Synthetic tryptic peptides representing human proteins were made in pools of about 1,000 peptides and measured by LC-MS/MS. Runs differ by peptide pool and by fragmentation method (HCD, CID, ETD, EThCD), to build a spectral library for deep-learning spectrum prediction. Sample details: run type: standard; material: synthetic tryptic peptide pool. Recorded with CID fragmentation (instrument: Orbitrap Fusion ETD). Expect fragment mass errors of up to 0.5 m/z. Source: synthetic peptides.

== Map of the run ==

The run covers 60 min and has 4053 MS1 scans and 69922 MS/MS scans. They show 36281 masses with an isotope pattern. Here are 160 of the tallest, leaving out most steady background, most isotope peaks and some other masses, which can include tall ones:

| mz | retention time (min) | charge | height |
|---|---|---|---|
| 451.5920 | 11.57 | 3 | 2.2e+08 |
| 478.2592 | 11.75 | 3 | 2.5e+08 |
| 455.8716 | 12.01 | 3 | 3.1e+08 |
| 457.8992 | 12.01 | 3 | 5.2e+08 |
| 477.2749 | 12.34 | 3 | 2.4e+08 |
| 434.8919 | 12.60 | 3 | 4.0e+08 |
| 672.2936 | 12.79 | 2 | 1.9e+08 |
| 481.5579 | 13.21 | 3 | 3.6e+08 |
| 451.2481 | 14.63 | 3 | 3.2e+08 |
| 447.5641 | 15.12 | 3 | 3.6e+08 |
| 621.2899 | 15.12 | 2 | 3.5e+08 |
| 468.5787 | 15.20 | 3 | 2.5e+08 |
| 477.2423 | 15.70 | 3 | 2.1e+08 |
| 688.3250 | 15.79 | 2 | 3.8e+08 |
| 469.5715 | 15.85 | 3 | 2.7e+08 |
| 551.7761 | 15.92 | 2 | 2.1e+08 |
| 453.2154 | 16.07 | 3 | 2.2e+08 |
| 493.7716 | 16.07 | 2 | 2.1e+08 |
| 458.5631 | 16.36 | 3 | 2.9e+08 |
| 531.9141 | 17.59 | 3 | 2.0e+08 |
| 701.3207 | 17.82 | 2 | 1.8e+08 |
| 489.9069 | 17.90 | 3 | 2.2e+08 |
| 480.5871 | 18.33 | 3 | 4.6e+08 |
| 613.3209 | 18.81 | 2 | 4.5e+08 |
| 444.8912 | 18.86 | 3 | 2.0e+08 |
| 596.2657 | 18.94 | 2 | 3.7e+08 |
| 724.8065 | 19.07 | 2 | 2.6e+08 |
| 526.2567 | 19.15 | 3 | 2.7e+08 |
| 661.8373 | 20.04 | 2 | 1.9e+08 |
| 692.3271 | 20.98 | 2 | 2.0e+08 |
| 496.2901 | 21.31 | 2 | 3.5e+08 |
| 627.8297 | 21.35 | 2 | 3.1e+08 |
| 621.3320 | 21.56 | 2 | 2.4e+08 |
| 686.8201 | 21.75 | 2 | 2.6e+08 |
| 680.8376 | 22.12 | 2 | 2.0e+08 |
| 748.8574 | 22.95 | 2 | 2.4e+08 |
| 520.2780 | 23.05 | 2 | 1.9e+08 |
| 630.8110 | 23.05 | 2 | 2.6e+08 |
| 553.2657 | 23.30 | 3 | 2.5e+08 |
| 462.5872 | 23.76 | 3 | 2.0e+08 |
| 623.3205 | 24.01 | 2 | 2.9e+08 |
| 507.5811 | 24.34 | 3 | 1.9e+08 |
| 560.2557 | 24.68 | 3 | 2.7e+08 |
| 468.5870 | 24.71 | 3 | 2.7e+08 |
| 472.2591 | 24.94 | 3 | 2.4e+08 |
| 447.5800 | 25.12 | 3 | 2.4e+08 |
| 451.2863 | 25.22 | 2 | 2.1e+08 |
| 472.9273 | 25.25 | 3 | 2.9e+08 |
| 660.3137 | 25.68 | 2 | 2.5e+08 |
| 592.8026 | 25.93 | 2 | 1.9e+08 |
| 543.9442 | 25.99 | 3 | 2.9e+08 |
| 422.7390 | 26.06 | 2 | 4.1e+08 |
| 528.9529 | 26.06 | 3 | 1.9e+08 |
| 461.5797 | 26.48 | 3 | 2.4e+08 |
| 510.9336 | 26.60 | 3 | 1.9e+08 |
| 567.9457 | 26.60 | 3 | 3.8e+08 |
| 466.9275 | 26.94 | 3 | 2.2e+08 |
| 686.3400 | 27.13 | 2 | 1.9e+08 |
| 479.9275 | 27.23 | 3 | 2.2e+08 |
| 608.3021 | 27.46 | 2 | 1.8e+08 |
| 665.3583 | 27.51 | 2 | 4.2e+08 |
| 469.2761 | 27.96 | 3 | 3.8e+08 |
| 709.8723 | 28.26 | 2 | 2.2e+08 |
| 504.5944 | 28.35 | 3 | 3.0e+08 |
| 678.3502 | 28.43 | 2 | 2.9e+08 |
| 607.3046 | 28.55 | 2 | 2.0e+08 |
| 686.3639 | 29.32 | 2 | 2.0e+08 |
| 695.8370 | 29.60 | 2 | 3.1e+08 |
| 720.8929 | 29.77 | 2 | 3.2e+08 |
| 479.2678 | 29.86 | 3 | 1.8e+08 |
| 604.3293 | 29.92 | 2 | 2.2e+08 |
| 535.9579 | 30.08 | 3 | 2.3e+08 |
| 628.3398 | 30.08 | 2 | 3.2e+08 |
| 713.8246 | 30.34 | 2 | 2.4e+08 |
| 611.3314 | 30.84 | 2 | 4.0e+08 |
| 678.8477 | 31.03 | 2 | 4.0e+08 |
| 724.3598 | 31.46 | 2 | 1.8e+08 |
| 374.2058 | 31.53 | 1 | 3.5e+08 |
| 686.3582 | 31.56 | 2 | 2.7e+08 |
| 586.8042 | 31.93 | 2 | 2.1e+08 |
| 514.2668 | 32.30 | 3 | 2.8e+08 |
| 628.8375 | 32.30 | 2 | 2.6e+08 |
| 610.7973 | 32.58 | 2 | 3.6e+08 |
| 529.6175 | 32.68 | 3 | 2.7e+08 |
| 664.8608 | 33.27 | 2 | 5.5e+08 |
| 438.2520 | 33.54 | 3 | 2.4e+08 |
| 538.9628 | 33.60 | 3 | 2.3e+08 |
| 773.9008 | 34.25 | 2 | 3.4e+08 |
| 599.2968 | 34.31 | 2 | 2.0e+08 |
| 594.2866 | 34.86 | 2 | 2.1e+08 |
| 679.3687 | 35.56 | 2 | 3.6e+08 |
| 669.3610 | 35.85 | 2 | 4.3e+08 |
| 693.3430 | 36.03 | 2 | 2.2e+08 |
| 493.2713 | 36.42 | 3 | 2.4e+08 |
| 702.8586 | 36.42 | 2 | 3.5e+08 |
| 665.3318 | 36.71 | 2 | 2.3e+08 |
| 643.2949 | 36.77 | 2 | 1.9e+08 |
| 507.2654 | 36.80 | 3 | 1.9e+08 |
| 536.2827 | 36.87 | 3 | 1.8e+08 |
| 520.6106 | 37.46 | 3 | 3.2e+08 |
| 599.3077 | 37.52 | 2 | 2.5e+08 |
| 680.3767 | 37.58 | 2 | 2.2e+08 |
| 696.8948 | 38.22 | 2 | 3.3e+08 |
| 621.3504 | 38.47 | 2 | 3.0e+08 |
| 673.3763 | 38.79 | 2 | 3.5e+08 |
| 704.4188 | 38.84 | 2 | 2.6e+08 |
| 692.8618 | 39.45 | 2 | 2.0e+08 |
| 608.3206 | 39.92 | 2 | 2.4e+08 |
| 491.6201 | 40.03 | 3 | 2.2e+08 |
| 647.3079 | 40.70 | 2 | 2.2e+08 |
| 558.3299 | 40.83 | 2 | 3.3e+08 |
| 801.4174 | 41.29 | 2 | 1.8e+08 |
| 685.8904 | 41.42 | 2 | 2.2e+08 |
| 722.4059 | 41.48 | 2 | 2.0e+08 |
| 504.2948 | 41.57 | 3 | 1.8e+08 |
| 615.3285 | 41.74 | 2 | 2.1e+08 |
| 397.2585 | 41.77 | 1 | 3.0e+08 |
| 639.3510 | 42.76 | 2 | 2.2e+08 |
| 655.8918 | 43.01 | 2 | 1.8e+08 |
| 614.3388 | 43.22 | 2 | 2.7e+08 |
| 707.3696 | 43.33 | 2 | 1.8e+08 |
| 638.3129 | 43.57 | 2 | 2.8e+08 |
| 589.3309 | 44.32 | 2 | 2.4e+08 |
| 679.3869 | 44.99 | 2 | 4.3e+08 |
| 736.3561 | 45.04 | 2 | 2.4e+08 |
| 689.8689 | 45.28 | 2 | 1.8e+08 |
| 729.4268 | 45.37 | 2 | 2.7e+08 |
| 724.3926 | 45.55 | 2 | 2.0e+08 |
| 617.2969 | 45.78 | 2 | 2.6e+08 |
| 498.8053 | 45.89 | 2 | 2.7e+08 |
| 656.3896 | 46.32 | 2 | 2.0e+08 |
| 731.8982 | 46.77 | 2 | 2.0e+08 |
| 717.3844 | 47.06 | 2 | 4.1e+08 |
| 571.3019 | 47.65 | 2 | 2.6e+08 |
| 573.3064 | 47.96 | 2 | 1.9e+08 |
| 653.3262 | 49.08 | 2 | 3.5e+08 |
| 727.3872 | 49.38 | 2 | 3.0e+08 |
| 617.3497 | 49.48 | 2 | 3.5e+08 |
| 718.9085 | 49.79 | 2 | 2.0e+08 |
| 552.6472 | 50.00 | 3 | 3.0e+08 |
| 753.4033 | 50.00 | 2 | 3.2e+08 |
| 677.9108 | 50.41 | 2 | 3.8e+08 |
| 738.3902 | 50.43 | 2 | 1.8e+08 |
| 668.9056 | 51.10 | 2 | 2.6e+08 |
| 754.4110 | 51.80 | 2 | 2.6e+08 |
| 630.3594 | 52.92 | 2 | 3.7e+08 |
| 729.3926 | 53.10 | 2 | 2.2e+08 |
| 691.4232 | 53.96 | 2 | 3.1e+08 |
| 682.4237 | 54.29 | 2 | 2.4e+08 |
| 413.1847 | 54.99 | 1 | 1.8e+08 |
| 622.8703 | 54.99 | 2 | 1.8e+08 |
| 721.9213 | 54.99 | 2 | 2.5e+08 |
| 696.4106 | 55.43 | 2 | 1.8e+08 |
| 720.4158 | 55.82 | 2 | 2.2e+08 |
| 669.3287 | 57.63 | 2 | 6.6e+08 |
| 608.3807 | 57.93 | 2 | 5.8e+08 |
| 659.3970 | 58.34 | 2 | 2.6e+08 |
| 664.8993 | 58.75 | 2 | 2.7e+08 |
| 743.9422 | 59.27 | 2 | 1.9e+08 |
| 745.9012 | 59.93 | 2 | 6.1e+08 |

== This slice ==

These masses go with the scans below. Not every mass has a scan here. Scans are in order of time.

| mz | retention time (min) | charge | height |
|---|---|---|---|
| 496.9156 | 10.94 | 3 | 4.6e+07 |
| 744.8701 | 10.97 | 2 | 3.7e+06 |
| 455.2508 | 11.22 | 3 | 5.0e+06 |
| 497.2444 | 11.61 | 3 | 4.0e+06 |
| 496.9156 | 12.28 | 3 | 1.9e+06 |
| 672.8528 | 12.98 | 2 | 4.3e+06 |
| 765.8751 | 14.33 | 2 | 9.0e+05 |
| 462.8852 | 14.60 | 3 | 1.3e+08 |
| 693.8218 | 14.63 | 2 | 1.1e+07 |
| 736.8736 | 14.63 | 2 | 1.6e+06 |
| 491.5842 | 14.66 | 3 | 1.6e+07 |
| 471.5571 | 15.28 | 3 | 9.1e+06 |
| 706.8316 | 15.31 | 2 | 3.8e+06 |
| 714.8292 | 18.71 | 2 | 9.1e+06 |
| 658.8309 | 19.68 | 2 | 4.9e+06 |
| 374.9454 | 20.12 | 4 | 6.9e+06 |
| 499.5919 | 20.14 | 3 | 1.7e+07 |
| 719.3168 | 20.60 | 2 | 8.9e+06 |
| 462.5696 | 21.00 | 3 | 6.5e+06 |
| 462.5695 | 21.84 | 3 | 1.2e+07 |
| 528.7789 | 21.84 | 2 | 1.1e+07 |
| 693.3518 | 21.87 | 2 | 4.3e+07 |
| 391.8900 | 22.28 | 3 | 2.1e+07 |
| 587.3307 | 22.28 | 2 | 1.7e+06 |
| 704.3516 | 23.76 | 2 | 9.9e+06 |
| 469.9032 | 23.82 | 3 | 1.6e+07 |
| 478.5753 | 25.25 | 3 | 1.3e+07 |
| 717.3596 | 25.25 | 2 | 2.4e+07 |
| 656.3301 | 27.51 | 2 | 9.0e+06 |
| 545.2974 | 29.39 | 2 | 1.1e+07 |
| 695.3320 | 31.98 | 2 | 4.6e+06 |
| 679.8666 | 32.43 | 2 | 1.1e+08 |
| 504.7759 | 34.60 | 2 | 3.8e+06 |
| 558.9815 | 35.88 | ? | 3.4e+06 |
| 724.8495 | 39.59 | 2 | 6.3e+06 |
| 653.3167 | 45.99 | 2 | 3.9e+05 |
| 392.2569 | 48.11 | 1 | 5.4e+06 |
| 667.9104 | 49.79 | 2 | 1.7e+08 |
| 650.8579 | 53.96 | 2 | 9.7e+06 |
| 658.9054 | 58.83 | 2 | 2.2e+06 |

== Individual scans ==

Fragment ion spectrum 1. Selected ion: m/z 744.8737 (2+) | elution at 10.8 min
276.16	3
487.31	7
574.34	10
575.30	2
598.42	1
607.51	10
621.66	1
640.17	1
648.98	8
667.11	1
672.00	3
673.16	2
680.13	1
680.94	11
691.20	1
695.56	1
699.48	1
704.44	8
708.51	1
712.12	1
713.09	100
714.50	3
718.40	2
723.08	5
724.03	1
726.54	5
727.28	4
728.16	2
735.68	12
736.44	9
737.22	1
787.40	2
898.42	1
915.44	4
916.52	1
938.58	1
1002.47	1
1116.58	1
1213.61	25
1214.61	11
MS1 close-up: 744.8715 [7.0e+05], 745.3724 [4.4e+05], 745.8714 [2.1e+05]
First choice: KM[+15.9949]PSNQNVSPSQR, confident
Identified fragments: 276.16 b2+, 487.31 y4+, 574.34 y5+ or b5+, 607.51 y11++, 672.00 y12-H2O++, 680.94 y12++, 735.68 prec-H2O++, 787.40 y7+, 1002.47 b9+, 1213.61 y11+, 1214.61 y11+ iso1

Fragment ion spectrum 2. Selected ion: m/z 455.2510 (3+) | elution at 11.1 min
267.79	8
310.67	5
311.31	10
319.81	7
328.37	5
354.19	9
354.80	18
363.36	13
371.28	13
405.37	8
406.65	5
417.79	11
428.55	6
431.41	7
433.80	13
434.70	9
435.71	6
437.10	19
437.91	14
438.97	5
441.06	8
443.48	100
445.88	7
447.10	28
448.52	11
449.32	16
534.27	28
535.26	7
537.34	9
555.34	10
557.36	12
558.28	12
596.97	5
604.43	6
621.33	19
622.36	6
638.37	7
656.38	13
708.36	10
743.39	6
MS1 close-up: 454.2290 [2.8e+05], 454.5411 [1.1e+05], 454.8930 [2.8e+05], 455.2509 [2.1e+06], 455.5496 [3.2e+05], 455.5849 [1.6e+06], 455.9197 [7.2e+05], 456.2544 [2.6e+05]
First choice: RTLPSTSSSGSKR, confident
Identified fragments: 267.79 y5++, 311.31 y6++, 354.19 b3-NH3+, 354.80 y7++, 363.36 b7-H2O++, 371.28 b3+, 405.37 y8++, 534.27 y5+, 535.26 y5+ iso1, 537.34 b5-H2O+, 555.34 b5+, 621.33 y6+, 622.36 y6+ iso1, 638.37 b6-H2O+, 656.38 b6+, 708.36 y7+, 743.39 b7+

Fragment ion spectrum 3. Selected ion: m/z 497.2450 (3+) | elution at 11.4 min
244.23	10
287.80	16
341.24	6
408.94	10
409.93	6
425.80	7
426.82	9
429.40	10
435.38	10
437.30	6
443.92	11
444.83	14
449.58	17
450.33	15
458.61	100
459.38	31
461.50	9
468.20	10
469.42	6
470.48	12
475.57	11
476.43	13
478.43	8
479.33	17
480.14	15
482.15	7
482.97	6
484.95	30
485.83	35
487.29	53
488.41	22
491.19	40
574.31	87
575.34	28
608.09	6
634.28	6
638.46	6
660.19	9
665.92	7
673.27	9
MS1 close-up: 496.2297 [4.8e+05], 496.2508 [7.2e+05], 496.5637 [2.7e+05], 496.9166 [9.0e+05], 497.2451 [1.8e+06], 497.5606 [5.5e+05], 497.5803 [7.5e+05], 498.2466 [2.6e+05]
First choice: unidentified

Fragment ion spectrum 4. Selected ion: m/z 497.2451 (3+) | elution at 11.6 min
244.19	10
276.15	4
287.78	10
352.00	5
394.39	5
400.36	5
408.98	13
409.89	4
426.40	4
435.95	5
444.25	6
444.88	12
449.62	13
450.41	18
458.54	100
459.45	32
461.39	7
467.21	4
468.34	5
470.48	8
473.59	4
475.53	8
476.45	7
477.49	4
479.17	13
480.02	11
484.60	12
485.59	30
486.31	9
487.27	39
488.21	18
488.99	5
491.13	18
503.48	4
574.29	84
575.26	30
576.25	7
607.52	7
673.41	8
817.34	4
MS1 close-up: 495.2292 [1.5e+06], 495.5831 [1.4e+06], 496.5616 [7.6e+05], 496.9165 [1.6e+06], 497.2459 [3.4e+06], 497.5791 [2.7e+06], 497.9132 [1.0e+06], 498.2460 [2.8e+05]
First choice: KM[+15.9949]PSN[+0.9840]QNVSPSQR, fairly confident; or KM[+15.9949]PSNQN[+0.9840]VSPSQR, doubtful
Identified fragments (first sequence): 244.19 y4++, 276.15 b2+, 287.78 y5++, 394.39 y7++, 458.54 y8++, 487.27 y4+, 574.29 y5+, 673.41 y6+, 817.34 b7+

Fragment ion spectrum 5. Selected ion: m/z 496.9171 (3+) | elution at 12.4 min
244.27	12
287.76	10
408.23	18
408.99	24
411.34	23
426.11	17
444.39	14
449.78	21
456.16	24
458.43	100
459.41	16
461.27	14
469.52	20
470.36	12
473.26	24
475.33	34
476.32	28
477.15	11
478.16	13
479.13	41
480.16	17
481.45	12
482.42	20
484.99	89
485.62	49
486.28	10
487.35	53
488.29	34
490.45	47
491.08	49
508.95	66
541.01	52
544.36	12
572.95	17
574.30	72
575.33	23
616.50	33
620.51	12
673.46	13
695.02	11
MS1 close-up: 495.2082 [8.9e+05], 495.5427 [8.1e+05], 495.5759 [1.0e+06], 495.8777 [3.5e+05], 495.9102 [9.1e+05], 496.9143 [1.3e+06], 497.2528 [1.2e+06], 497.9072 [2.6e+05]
Compared with scan 4, this peptide measures about 0.98 Da lighter. Shared peaks include scan 4's y4+, y4++ and y6+.
First choice: KM[+15.9949]PSNQNVSPSQR, fairly confident
Identified fragments: 244.27 y4++, 287.76 b5++ or y5++, 408.99 b7++, 458.43 y8++ or b8++, 487.35 y4+, 491.08 prec-H2O+++, 574.30 y5+ or b5+, 673.46 y6+

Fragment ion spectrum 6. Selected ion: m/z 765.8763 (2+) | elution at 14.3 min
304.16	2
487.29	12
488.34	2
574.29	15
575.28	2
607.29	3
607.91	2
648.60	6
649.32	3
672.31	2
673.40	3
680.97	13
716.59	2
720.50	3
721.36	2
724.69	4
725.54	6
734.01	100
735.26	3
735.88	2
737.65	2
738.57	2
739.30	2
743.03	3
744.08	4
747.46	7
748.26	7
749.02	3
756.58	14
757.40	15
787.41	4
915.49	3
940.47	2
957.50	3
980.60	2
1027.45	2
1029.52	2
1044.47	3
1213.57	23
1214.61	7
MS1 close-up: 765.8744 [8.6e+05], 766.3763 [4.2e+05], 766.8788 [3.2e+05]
Relative to scan 1, this peptide measures about 42.01 Da heavier. Recurring here: scan 1's y4+, y7+, y11+, y11++ and y12++. Moved by the same mass: scan 1's b9+ to 1044.47.
First choice: [+42.0106]-KM[+15.9949]PSNQNVSPSQR, fairly confident
Identified fragments: 487.29 y4+, 488.34 y4+ iso1, 574.29 y5+, 575.28 y5+ iso1, 607.29 y11++, 673.40 y6+, 680.97 y12++, 756.58 prec-H2O++, 787.41 y7+, 915.49 y8+, 940.47 b8-NH3+, 957.50 b8+, 1027.45 b9-NH3+, 1029.52 y9+, 1044.47 b9+, 1213.57 y11+, 1214.61 y11+ iso1

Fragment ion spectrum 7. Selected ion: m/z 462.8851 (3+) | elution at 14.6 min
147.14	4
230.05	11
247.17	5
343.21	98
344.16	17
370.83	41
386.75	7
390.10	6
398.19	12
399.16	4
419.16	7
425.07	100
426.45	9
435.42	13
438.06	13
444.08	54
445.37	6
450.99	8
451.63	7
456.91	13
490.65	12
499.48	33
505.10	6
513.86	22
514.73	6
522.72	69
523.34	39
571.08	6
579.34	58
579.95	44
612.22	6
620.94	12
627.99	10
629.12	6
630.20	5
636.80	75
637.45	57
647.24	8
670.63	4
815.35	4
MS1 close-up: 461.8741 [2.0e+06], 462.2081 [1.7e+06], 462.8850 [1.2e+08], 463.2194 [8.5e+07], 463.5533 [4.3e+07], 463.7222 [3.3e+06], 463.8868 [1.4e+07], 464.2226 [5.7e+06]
First choice: GGDC[+57.0215]QEGPKDPVK, confident
Identified fragments: 147.14 y1+, 230.05 b3+, 343.21 y3+, 370.83 y7++, 386.75 y10+++, 390.10 b4+, 425.07 y11+++, 426.45 y8-H2O++, 435.42 y8++, 438.06 y12-H2O+++, 444.08 y12+++, 490.65 y9-H2O++ or y9-NH3++, 499.48 y9++, 513.86 b10-H2O++, 522.72 b10++, 579.34 y10++, 620.94 b12++, 627.99 y11-H2O++, 636.80 y11++, 647.24 b6+

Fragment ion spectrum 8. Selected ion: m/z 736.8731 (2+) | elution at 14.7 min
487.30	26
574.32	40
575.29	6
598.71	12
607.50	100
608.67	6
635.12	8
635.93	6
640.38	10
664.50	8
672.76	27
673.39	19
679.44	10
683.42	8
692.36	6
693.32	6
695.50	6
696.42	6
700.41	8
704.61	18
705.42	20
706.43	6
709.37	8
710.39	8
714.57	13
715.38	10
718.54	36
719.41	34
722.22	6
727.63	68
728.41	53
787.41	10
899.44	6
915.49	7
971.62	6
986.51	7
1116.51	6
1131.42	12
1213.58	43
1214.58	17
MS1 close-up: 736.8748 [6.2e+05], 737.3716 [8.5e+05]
Against scan 1, this peptide measures about 16.00 Da lighter. Shared peaks include scan 1's y4+, y7+, y11+ and y11++. Shifted by that mass, divided by the ion's charge: scan 1's b9+ to 986.51, y12++ to 672.76.
First choice: KMPSNQNVSPSQR, confident
Identified fragments: 487.30 y4+, 574.32 y5+, 575.29 y5+ iso1, 607.50 y11++, 672.76 y12++, 673.39 y6+, 727.63 prec-H2O++, 787.41 y7+, 899.44 b8+, 915.49 y8+, 986.51 b9+, 1116.51 y10+, 1213.58 y11+, 1214.58 y11+ iso1

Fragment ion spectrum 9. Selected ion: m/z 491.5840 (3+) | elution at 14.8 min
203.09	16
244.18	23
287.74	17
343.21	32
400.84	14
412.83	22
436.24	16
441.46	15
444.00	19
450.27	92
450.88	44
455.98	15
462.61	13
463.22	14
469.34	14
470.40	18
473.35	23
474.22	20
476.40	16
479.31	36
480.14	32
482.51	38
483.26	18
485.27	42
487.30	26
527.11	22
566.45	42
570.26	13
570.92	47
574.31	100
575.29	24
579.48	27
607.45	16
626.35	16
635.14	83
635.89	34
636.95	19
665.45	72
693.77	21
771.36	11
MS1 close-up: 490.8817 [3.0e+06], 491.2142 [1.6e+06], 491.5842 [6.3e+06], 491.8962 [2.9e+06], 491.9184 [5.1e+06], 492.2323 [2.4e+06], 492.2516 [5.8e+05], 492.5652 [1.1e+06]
Same neutral mass as scan 8, in a different charge state and at about the same time. The peaks in common include that scan's y4+, y5+ and y11++.
First choice: KMPSNQNVSPSQR, confident
Identified fragments: 244.18 y4++, 287.74 y5++, 400.84 b7++, 441.46 b8-H2O++, 450.27 b8++, 469.34 y4-H2O+, 487.30 y4+, 574.31 y5+, 575.29 y5+ iso1, 607.45 y11++

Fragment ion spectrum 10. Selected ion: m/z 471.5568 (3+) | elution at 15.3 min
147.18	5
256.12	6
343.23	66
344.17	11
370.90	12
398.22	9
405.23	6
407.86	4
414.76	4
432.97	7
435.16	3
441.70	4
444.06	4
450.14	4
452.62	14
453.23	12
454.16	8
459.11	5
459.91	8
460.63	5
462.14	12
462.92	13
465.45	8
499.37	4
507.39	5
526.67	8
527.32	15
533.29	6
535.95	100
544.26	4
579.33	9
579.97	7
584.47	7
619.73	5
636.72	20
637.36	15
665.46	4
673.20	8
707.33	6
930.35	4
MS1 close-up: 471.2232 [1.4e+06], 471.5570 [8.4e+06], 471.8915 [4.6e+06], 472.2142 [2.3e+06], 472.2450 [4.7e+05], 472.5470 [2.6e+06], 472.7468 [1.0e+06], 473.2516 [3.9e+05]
Compared with scan 7, this peptide measures about 26.02 Da heavier. The peaks in common include scan 7's y1+, y3+, y7++, y8++, y9++, y10++, y11++ and y12+++. Shifted by that mass, divided by the ion's charge: scan 7's b3+ to 256.12, b6+ to 673.20, b10++ to 535.95.
First choice: [+26.0157]-GGDC[+57.0215]QEGPKDPVK, leaning
Identified fragments: 147.18 y1+, 256.12 b3+, 343.23 y3+, 370.90 y7++, 398.22 b4-H2O+, 405.23 b8-H2O++, 435.16 y8++, 444.06 y12+++, 499.37 y9++, 526.67 b10-H2O++, 535.95 b10++, 544.26 b5+, 579.33 y10++, 584.47 b11++, 636.72 y11++, 673.20 b6+

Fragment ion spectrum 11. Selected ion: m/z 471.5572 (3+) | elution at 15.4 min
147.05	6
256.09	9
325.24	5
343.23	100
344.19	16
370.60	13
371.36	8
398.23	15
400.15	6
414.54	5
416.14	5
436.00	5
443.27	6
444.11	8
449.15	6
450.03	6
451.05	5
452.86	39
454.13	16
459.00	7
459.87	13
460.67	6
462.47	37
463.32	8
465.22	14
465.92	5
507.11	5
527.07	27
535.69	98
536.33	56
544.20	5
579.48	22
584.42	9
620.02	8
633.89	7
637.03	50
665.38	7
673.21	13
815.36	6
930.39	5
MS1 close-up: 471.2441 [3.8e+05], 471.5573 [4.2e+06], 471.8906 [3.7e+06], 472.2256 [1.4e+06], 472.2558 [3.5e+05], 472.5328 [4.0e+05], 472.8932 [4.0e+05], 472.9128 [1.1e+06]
Relative to scan 7, this peptide measures about 26.02 Da heavier. Shared peaks include scan 7's y1+, y3+, y7++, y10++, y11++ and y12+++. Moved by the same mass, divided by the ion's charge: that scan's b3+ to 256.09, b4+ to 416.14, b6+ to 673.21, b10++ to 535.69, b12++ to 633.89.
First choice: [+26.0157]-GGDC[+57.0215]QEGPKDPVK, fairly confident
Identified fragments: 147.05 y1+, 256.09 b3+, 325.24 y3-H2O+, 343.23 y3+, 370.60 y7++, 398.23 b4-H2O+, 416.14 b4+, 444.11 y12+++, 527.07 b5-NH3+ or b10-H2O++, 535.69 b10++, 544.20 b5+, 579.48 y10++, 584.42 b11++, 633.89 b12++, 637.03 y11++, 673.21 b6+

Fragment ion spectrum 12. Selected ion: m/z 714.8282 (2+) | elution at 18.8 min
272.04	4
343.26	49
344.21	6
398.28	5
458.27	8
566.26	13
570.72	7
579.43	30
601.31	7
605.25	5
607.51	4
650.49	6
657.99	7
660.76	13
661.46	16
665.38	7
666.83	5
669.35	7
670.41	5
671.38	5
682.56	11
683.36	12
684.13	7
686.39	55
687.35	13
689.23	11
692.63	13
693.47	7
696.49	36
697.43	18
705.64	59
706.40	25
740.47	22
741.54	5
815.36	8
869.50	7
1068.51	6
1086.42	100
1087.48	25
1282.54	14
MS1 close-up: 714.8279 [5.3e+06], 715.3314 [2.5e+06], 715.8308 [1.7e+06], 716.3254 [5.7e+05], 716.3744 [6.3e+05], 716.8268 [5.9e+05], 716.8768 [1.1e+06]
First choice: unidentified

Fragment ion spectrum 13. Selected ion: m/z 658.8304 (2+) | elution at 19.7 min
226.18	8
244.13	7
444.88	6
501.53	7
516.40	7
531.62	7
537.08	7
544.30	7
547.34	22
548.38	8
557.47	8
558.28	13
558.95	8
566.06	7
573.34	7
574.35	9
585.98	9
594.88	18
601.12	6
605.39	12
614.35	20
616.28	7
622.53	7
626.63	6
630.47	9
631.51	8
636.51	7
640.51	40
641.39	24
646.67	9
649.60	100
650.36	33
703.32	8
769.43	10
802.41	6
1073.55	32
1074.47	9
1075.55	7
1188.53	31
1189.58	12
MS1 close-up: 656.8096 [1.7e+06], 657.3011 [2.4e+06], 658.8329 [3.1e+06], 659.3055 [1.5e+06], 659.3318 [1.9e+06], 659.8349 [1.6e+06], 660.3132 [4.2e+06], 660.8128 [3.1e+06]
First choice: KQQASASTDGVD[-18.0106]K, tentative
Identified fragments: 226.18 y2-H2O+, 244.13 y2+, 585.98 b12++ or y12-H2O++, 594.88 y12++, 614.35 b6+, 616.28 y6+, 649.60 prec-H2O++, 703.32 y7+, 802.41 b8+, 1073.55 b11+, 1074.47 b11+ iso1, 1188.53 y12+, 1189.58 y12+ iso1

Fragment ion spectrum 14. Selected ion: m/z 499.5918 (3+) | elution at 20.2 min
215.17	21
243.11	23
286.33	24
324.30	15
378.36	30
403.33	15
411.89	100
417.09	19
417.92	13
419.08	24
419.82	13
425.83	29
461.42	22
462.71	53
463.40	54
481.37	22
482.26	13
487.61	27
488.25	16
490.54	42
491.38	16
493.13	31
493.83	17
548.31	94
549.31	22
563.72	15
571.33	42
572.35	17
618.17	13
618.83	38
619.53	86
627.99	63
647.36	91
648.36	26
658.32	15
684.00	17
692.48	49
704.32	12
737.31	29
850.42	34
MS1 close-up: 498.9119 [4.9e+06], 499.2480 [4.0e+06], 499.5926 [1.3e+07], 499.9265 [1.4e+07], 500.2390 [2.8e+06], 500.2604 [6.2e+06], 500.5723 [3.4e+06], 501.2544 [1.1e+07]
First choice: LEQHDNIVTHYK, confident
Identified fragments: 215.17 a2+, 243.11 b2+, 324.30 y5++, 419.08 y10+++, 425.83 b7++, 493.83 prec-H2O+++, 548.31 y4+, 549.31 y4+ iso1, 563.72 y9++, 627.99 y10++, 647.36 y5+, 648.36 y5+ iso1, 692.48 y11++, 737.31 b6+, 850.42 b7+

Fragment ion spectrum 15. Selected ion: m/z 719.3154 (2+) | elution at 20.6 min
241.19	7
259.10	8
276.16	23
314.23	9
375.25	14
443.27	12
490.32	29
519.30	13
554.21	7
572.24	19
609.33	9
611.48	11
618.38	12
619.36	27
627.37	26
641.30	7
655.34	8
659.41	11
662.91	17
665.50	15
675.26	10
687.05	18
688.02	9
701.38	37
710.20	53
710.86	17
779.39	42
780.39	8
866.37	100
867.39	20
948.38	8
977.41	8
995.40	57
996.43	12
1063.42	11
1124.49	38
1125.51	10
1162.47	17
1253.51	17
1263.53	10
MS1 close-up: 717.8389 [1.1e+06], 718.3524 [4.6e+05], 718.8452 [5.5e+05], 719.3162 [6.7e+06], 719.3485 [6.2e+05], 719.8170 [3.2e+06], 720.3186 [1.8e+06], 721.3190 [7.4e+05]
First choice: LAEEESC[+57.0215]REDVT, fairly confident
Identified fragments: 314.23 b3+, 443.27 b4+, 554.21 b5-H2O+, 572.24 b5+, 618.38 y10-H2O++, 619.36 y5+, 627.37 y10++, 641.30 b6-H2O+, 659.41 b6+, 662.91 y11++, 710.20 prec-H2O++, 779.39 y6+, 780.39 y6+ iso1, 866.37 y7+, 867.39 y7+ iso1, 977.41 y8-H2O+, 995.40 y8+, 996.43 y8+ iso1, 1124.49 y9+, 1125.51 y9+ iso1, 1253.51 y10+

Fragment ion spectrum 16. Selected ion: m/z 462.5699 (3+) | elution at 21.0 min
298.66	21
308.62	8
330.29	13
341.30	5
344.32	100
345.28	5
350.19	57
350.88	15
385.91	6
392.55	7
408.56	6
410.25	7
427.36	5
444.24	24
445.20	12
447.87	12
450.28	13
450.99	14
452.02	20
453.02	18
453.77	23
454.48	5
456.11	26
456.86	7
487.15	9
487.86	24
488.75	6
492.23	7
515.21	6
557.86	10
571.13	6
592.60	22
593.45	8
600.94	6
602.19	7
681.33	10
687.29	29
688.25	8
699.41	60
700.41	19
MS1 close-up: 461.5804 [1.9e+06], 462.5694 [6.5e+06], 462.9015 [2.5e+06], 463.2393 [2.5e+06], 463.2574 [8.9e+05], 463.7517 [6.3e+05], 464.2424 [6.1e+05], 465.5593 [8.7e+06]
First choice: DRPSC[+57.0215]APSASIPK, confident
Identified fragments: 308.62 b5++, 344.32 b6++, 350.19 y7++, 385.91 y8++, 444.24 y4+, 456.11 b4+, 557.86 y11++, 602.19 y6+, 687.29 b6+, 688.25 b6+ iso1, 699.41 y7+, 700.41 y7+ iso1

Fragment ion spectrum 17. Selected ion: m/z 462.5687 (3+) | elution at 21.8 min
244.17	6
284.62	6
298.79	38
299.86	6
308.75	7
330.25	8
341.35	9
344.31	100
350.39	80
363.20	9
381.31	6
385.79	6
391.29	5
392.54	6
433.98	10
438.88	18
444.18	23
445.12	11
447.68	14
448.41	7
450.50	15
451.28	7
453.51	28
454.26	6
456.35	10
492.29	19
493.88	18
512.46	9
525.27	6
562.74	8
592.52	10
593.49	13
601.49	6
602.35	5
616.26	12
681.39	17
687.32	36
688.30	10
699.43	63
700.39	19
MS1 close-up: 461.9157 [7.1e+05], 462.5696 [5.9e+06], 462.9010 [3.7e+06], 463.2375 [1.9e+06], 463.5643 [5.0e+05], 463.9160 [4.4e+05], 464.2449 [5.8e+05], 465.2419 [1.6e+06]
The same precursor as scan 16. Shared peaks include that scan's b5++, b6+, b6++, y4+, y7+, y7++ and y8++.
First choice: DRPSC[+57.0215]APSASIPK, confident
Identified fragments: 308.75 b5++, 341.35 y7-H2O++ or a3+, 344.31 b6++, 350.39 y7++, 385.79 y8++, 444.18 y4+, 562.74 b11-H2O++, 616.26 b5+, 681.39 y7-H2O+, 687.32 b6+, 688.30 b6+ iso1, 699.43 y7+, 700.39 y7+ iso1

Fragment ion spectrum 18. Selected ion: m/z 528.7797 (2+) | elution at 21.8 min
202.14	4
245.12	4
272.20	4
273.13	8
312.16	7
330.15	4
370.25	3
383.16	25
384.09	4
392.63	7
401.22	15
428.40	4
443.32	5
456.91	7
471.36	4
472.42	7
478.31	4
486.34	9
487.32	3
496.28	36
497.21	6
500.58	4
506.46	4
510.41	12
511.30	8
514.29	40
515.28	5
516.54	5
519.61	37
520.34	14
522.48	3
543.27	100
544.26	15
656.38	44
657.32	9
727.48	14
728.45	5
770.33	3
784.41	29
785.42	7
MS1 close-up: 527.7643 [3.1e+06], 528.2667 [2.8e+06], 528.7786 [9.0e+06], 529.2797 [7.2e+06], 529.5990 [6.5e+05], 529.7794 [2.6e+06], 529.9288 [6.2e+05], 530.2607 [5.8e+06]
First choice: SGGAGALPEAAR, confident
Identified fragments: 202.14 b3+, 245.12 a4+, 273.13 b4+, 312.16 b5-H2O+, 330.15 b5+, 383.16 b6-H2O+, 384.09 b6-H2O+ iso1, 401.22 b6+, 456.91 y10++, 486.34 a7+, 496.28 b7-H2O+, 497.21 b7-H2O+ iso1, 514.29 b7+, 515.28 b7+ iso1, 519.61 prec-H2O++, 543.27 y5+, 544.26 y5+ iso1, 656.38 y6+, 657.32 y6+ iso1, 727.48 y7+, 728.45 y7+ iso1, 784.41 y8+, 785.42 y8+ iso1

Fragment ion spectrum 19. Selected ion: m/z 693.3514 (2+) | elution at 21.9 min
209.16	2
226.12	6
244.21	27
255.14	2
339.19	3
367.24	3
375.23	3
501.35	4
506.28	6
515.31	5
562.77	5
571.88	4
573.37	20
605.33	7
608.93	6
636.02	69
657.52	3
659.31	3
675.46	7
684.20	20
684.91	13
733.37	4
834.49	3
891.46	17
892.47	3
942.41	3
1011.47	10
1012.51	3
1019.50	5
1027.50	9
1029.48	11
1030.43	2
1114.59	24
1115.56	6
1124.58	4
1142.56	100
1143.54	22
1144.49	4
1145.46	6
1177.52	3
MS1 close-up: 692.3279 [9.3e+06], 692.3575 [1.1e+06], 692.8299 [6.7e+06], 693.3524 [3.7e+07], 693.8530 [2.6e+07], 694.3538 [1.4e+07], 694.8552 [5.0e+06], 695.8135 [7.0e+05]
First choice: DRPSC[+57.0215]APSASIPK, confident
Identified fragments: 226.12 y2-H2O+, 244.21 y2+ or a2+, 255.14 b2-NH3+, 339.19 y3-H2O+, 515.31 y5+, 636.02 y12++, 659.31 a6+, 684.20 prec-H2O++, 942.41 b9+, 1011.47 b10-H2O+, 1029.48 b10+, 1030.43 b10+ iso1, 1114.59 y11+, 1115.56 y11+ iso1, 1124.58 b11-H2O+, 1142.56 b11+, 1143.54 b11+ iso1

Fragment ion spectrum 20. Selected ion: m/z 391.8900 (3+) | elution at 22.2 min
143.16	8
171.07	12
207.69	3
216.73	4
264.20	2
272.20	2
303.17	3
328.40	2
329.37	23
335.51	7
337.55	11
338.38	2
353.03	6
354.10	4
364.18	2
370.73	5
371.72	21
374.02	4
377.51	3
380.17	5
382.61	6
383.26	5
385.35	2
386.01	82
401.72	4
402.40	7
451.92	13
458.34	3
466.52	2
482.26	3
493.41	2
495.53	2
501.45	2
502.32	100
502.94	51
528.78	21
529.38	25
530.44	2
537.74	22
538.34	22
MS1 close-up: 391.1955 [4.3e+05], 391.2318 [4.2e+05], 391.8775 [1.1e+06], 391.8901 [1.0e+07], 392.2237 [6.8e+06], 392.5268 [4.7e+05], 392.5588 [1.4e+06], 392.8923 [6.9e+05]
First choice: VATVELEEKR, confident
Identified fragments: 171.07 b2+, 272.20 b3+, 303.17 y2+, 337.55 y5++, 371.72 b7++, 386.01 prec-H2O+++, 402.40 y6++, 451.92 y7++, 502.32 y8++, 528.78 y9-H2O++, 537.74 y9++

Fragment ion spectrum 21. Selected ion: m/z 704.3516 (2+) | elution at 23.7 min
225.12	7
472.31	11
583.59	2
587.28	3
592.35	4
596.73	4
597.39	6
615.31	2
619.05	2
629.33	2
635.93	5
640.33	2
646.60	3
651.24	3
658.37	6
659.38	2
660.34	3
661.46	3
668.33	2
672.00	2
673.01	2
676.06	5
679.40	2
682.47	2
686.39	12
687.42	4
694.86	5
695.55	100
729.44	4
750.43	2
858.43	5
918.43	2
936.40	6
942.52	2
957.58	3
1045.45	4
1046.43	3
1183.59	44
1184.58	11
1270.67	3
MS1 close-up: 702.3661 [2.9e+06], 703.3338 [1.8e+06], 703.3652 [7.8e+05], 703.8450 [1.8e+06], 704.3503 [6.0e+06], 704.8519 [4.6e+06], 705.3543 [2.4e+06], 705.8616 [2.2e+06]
First choice: HSPEVEAGEPSLR, confident
Identified fragments: 225.12 b2+, 472.31 y4+, 592.35 y11++, 635.93 y12++, 640.33 y6-H2O+, 651.24 a6+, 658.37 y6+, 659.38 y6+ iso1, 679.40 b6+, 695.55 prec-H2O++, 729.44 y7+, 750.43 b7+, 858.43 y8+, 918.43 b9-H2O+, 936.40 b9+, 957.58 y9+, 1183.59 y11+, 1184.58 y11+ iso1, 1270.67 y12+

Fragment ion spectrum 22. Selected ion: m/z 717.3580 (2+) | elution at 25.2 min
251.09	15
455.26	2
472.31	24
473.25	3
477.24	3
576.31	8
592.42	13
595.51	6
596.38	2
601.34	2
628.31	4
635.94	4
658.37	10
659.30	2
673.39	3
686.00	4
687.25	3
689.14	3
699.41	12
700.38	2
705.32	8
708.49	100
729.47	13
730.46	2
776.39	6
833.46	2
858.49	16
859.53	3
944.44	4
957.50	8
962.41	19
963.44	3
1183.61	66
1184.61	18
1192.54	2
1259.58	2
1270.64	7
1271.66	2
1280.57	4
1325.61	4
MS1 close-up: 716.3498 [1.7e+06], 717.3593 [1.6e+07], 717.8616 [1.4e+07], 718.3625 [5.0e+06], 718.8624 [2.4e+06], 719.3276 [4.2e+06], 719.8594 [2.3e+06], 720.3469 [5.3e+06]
Against scan 21, this peptide measures about 26.01 Da heavier. Recurring here: scan 21's y6+, y7+, y8+, y9+, y11+, y11++, y12+ and y12++. Shifted by that mass: that scan's b2+ to 251.09, b6+ to 705.32, b7+ to 776.39, b9+ to 962.41.
First choice: [+26.0157]-HSPEVEAGEPSLR, leaning
Identified fragments: 251.09 b2+, 455.26 y4-NH3+, 472.31 y4+, 473.25 y4+ iso1, 477.24 b4+, 576.31 b5+, 592.42 y11++, 601.34 y5+, 635.94 y12++, 658.37 y6+, 659.30 y6+ iso1, 705.32 b6+, 708.49 prec-H2O++, 729.47 y7+, 730.46 y7+ iso1, 776.39 b7+, 833.46 b8+, 858.49 y8+, 859.53 y8+ iso1, 944.44 b9-H2O+, 957.50 y9+, 962.41 b9+, 963.44 b9+ iso1, 1183.61 y11+, 1184.61 y11+ iso1, 1259.58 b12+, 1270.64 y12+, 1271.66 y12+ iso1

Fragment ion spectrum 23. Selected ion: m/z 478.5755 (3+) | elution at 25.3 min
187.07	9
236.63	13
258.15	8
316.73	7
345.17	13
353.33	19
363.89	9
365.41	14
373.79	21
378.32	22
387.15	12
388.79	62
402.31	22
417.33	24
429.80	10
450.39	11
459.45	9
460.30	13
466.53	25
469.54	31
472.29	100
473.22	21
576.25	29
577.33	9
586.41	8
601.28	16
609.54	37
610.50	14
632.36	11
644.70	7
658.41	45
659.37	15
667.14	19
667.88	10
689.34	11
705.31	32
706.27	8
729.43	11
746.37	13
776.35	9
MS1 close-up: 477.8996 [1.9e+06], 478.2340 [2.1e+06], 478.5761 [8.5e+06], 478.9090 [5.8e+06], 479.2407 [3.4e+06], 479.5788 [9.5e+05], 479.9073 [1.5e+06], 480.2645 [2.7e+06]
First choice: [+26.0157]-HSPEVEAGEPSLR, doubtful
Identified fragments: 236.63 y4++, 353.33 b6++, 365.41 y7++, 388.79 b7++, 417.33 b8++, 429.80 y8++, 472.29 y4+, 473.22 y4+ iso1, 576.25 b5+, 577.33 b5+ iso1, 601.28 y5+, 658.41 y6+, 659.37 y6+ iso1, 705.31 b6+, 706.27 b6+ iso1, 729.43 y7+, 776.35 b7+

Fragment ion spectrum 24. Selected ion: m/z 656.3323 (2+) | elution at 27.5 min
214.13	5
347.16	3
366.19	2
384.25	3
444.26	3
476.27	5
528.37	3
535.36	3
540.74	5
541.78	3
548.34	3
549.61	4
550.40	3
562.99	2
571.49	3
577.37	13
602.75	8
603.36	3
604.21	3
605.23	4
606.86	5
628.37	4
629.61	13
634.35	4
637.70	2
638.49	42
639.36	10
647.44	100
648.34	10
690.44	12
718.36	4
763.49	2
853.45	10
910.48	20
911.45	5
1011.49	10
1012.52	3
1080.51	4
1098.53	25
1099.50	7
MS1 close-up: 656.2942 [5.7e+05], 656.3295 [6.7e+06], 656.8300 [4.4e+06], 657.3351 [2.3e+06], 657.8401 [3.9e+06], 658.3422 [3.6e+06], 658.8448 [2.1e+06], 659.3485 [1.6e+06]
First choice: VNSTGYLTEAEK, confident
Identified fragments: 214.13 b2+, 347.16 y3+, 384.25 b4-H2O+, 476.27 y4+, 577.37 y5+, 604.21 b6-H2O+, 605.23 b6-NH3+, 606.86 y11++, 647.44 prec-H2O++, 690.44 y6+, 718.36 b7-NH3+, 853.45 y7+, 910.48 y8+, 911.45 y8+ iso1, 1011.49 y9+, 1012.52 y9+ iso1, 1080.51 y10-H2O+, 1098.53 y10+, 1099.50 y10+ iso1

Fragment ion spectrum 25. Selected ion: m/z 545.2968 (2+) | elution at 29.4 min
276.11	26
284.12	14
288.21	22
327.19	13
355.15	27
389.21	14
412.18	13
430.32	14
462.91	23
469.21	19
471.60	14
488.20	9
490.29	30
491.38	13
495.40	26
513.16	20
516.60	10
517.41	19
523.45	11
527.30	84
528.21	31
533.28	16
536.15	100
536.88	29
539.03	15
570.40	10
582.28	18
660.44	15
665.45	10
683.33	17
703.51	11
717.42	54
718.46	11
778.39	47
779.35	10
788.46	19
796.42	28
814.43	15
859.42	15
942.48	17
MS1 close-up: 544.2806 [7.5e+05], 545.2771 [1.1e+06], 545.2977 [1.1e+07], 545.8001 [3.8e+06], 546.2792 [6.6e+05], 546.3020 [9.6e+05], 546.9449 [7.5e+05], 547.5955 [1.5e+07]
First choice: ETAAGGLTLKE, confident
Identified fragments: 276.11 y2+, 284.12 b3-H2O+, 355.15 b4-H2O+, 389.21 y3+, 412.18 b5-H2O+, 430.32 y9++ or b5+, 469.21 b6-H2O+, 490.29 y4+, 491.38 y4+ iso1, 536.15 prec-H2O++, 582.28 b7-H2O+, 660.44 y6+, 683.33 b8-H2O+, 717.42 y7+, 718.46 y7+ iso1, 788.46 y8+, 796.42 b9-H2O+, 814.43 b9+, 859.42 y9+, 942.48 b10+

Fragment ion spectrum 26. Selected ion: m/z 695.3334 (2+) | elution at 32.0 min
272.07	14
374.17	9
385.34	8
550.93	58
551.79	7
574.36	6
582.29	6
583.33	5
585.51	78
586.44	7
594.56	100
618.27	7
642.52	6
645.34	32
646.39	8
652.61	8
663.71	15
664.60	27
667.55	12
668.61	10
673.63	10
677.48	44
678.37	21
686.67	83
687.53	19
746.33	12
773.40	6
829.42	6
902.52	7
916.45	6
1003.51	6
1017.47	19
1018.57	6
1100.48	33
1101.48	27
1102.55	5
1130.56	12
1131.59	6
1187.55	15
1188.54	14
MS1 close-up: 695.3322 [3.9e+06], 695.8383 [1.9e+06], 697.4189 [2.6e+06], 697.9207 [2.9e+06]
First choice: TTSPSSDTDLLD[-18.0106]R, leaning
Identified fragments: 272.07 y2+ or b3-H2O+, 385.34 y3+, 550.93 y10++, 585.51 y11-H2O++, 594.56 y11++, 686.67 prec-H2O++, 829.42 y7+, 916.45 y8+, 1003.51 y9+, 1100.48 y10+, 1101.48 y10+ iso1, 1187.55 y11+, 1188.54 y11+ iso1

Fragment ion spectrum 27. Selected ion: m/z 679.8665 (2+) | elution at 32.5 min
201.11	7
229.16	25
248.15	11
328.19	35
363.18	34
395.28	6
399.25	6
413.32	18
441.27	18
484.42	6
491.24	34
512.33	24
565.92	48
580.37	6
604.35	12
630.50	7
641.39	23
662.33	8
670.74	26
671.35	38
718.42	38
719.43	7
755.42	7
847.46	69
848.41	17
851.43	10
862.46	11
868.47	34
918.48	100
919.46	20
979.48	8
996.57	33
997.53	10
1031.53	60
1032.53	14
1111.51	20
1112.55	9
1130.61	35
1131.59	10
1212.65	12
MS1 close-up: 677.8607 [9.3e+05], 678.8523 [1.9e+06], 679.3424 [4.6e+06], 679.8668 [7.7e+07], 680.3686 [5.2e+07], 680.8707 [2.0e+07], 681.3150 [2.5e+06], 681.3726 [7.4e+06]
First choice: VEVLAENIQDTK, confident
Identified fragments: 201.11 a2+, 229.16 b2+, 248.15 y2+, 328.19 b3+, 363.18 y3+, 413.32 a4+, 441.27 b4+, 484.42 a5+, 491.24 y4+, 512.33 b5+, 565.92 y10++, 604.35 y5+, 630.50 y11++, 641.39 b6+, 671.35 prec-H2O++, 718.42 y6+, 719.43 y6+ iso1, 755.42 b7+, 847.46 y7+, 848.41 y7+ iso1, 851.43 b8-NH3+, 868.47 b8+, 918.48 y8+, 919.46 y8+ iso1, 979.48 b9-NH3+, 996.57 b9+, 997.53 b9+ iso1, 1031.53 y9+, 1032.53 y9+ iso1, 1111.51 b10+, 1112.55 b10+ iso1, 1130.61 y10+, 1131.59 y10+ iso1, 1212.65 b11+

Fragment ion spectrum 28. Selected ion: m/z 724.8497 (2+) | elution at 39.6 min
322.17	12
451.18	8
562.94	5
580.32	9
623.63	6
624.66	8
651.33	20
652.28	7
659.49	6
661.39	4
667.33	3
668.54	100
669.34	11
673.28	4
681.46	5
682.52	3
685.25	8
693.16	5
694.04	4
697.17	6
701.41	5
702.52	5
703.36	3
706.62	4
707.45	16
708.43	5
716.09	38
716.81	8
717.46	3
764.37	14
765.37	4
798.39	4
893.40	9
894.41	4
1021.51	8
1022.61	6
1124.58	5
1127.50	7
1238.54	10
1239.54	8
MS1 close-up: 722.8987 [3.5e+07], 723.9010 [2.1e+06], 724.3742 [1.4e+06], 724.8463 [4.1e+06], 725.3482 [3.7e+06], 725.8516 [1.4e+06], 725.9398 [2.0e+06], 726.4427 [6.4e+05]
First choice: LPGC[+57.0215]QEIAEEFR, confident
Identified fragments: 322.17 y2+, 451.18 y3+, 580.32 y4+, 651.33 y5+, 652.28 y5+ iso1, 667.33 b6-H2O+, 668.54 y11++, 685.25 b6+, 716.09 prec-H2O++, 764.37 y6+, 765.37 y6+ iso1, 798.39 b7+, 893.40 y7+, 894.41 y7+ iso1, 1021.51 y8+, 1022.61 y8+ iso1, 1127.50 b10+, 1238.54 y10+, 1239.54 y10+ iso1

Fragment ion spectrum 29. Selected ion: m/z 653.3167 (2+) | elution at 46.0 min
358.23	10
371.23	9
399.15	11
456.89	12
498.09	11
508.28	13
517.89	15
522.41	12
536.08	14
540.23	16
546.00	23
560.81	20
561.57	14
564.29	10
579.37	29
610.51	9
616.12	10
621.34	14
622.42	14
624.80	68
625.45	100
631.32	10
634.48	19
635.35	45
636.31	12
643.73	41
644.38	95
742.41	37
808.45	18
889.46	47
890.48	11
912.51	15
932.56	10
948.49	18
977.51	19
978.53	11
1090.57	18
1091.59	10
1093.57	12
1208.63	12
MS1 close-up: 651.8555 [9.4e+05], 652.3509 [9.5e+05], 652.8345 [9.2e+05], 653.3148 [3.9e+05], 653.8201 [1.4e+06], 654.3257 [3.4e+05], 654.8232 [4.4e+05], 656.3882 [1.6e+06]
First choice: PDGFFYAYVAR, fairly confident
Identified fragments: 399.15 b4-H2O+, 508.28 y4+, 564.29 b5+, 579.37 y5+, 644.38 prec-H2O++, 742.41 y6+, 889.46 y7+, 890.48 y7+ iso1, 1093.57 y9+, 1208.63 y10+

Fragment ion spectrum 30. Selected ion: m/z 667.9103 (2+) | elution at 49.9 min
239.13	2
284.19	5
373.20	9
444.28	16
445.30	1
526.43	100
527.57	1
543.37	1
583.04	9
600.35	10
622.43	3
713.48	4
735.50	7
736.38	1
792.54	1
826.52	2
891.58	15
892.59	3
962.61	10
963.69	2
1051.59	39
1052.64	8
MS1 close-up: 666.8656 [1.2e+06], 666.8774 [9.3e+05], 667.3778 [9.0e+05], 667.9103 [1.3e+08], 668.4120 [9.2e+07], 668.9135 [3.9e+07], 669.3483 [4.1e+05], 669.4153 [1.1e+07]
First choice: GLIPQLIGVAPEK, tentative; or GLLPQLLGVAPEK, tentative
Identified fragments (first sequence): 284.19 b3+, 373.20 y3+, 444.28 y4+, 445.30 y4+ iso1, 526.43 y10++, 543.37 y5+, 583.04 y11++, 600.35 y6+, 622.43 b6+, 713.48 y7+, 735.50 b7+, 736.38 b7+ iso1, 792.54 b8+, 826.52 y8+, 891.58 b9+, 892.59 b9+ iso1, 962.61 b10+, 963.69 b10+ iso1, 1051.59 y10+, 1052.64 y10+ iso1

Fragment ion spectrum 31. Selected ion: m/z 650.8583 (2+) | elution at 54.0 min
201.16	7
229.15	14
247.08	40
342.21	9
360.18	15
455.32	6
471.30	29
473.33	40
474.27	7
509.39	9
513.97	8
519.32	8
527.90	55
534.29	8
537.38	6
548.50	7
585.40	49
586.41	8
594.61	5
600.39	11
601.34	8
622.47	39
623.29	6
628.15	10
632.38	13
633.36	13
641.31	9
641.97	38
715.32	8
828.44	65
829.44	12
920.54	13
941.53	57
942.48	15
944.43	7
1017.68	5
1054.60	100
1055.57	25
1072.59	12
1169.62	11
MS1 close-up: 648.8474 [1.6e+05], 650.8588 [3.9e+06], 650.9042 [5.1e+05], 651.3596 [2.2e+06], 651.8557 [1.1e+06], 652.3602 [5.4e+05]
First choice: DIKDENILIDL, confident
Identified fragments: 201.16 a2+, 229.15 b2+, 247.08 y2+, 342.21 y3-H2O+, 360.18 y3+, 471.30 b8++, 473.33 y4+, 474.27 y4+ iso1, 527.90 b9++ or y9-H2O++, 585.40 b10++, 586.41 y5+, 601.34 b5+, 641.97 prec-H2O++, 715.32 b6+, 828.44 b7+, 829.44 y7+, 941.53 b8+, 942.48 b8+ iso1, 944.43 y8+, 1054.60 b9+, 1072.59 y9+, 1169.62 b10+

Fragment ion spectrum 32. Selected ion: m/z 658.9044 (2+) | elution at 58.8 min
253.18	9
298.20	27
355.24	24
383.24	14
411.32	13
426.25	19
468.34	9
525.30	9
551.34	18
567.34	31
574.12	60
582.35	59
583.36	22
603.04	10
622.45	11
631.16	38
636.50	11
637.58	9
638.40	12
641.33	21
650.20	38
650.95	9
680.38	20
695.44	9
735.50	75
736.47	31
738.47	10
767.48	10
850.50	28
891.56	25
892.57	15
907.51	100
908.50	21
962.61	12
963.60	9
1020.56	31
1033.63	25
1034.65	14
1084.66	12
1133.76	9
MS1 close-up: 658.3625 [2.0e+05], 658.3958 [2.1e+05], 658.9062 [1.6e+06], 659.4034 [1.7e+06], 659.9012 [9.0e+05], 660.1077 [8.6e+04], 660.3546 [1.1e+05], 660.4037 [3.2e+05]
First choice: GLIPQLIGVAPE[-18.0106]K, tentative; or GLLPQLLGVAPE[-18.0106]K, tentative
Identified fragments (first sequence): 355.24 y3+, 426.25 y4+, 525.30 y5+, 574.12 y11++, 582.35 y6+, 583.36 y6+ iso1, 622.45 b6+, 650.20 prec-H2O++, 695.44 y7+, 735.50 b7+, 736.47 b7+ iso1, 891.56 b9+, 892.57 b9+ iso1, 962.61 b10+, 963.60 b10+ iso1, 1033.63 y10+, 1034.65 y10+ iso1

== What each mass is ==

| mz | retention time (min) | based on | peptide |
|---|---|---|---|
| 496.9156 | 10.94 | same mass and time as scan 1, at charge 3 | KM[+15.9949]PSNQNVSPSQR |
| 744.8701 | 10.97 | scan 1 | KM[+15.9949]PSNQNVSPSQR |
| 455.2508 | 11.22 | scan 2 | RTLPSTSSSGSKR |
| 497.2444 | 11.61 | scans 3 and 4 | KM[+15.9949]PSN[+0.9840]QNVSPSQR (site uncertain) |
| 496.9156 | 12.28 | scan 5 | KM[+15.9949]PSNQNVSPSQR |
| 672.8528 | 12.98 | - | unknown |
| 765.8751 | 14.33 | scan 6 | [+42.0106]-KM[+15.9949]PSNQNVSPSQR |
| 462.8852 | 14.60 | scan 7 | GGDC[+57.0215]QEGPKDPVK |
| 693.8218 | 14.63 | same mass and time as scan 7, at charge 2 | GGDC[+57.0215]QEGPKDPVK |
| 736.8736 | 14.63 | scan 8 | KMPSNQNVSPSQR |
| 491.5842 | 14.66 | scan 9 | KMPSNQNVSPSQR |
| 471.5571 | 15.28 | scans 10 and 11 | [+26.0157]-GGDC[+57.0215]QEGPKDPVK |
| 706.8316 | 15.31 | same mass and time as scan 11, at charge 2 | [+26.0157]-GGDC[+57.0215]QEGPKDPVK |
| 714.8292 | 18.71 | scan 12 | unknown |
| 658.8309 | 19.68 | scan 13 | KQQASASTDGVD[-18.0106]K (uncertain) |
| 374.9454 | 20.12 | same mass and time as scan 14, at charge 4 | LEQHDNIVTHYK |
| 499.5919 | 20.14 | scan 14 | LEQHDNIVTHYK |
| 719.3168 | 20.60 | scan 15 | LAEEESC[+57.0215]REDVT |
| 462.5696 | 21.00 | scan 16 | DRPSC[+57.0215]APSASIPK |
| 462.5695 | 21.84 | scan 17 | DRPSC[+57.0215]APSASIPK |
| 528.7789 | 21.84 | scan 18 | SGGAGALPEAAR |
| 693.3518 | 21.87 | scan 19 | DRPSC[+57.0215]APSASIPK |
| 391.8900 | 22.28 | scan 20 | VATVELEEKR |
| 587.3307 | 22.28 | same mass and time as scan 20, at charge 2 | VATVELEEKR |
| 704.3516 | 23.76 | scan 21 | HSPEVEAGEPSLR |
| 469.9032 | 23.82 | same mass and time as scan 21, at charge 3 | HSPEVEAGEPSLR |
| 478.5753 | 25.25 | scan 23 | [+26.0157]-HSPEVEAGEPSLR (only a guess) |
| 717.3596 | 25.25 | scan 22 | [+26.0157]-HSPEVEAGEPSLR (uncertain) |
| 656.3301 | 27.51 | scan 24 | VNSTGYLTEAEK |
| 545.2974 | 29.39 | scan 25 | ETAAGGLTLKE |
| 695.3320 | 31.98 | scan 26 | TTSPSSDTDLLD[-18.0106]R (uncertain) |
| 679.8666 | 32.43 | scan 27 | VEVLAENIQDTK |
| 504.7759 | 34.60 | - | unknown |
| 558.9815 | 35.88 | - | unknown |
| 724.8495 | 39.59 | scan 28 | LPGC[+57.0215]QEIAEEFR |
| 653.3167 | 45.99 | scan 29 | PDGFFYAYVAR |
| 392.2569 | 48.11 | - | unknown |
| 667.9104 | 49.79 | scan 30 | GLIPQLIGVAPEK (I or L uncertain) |
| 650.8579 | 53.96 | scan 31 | DIKDENILIDL |
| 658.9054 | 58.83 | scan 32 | GLIPQLIGVAPE[-18.0106]K (I or L uncertain) |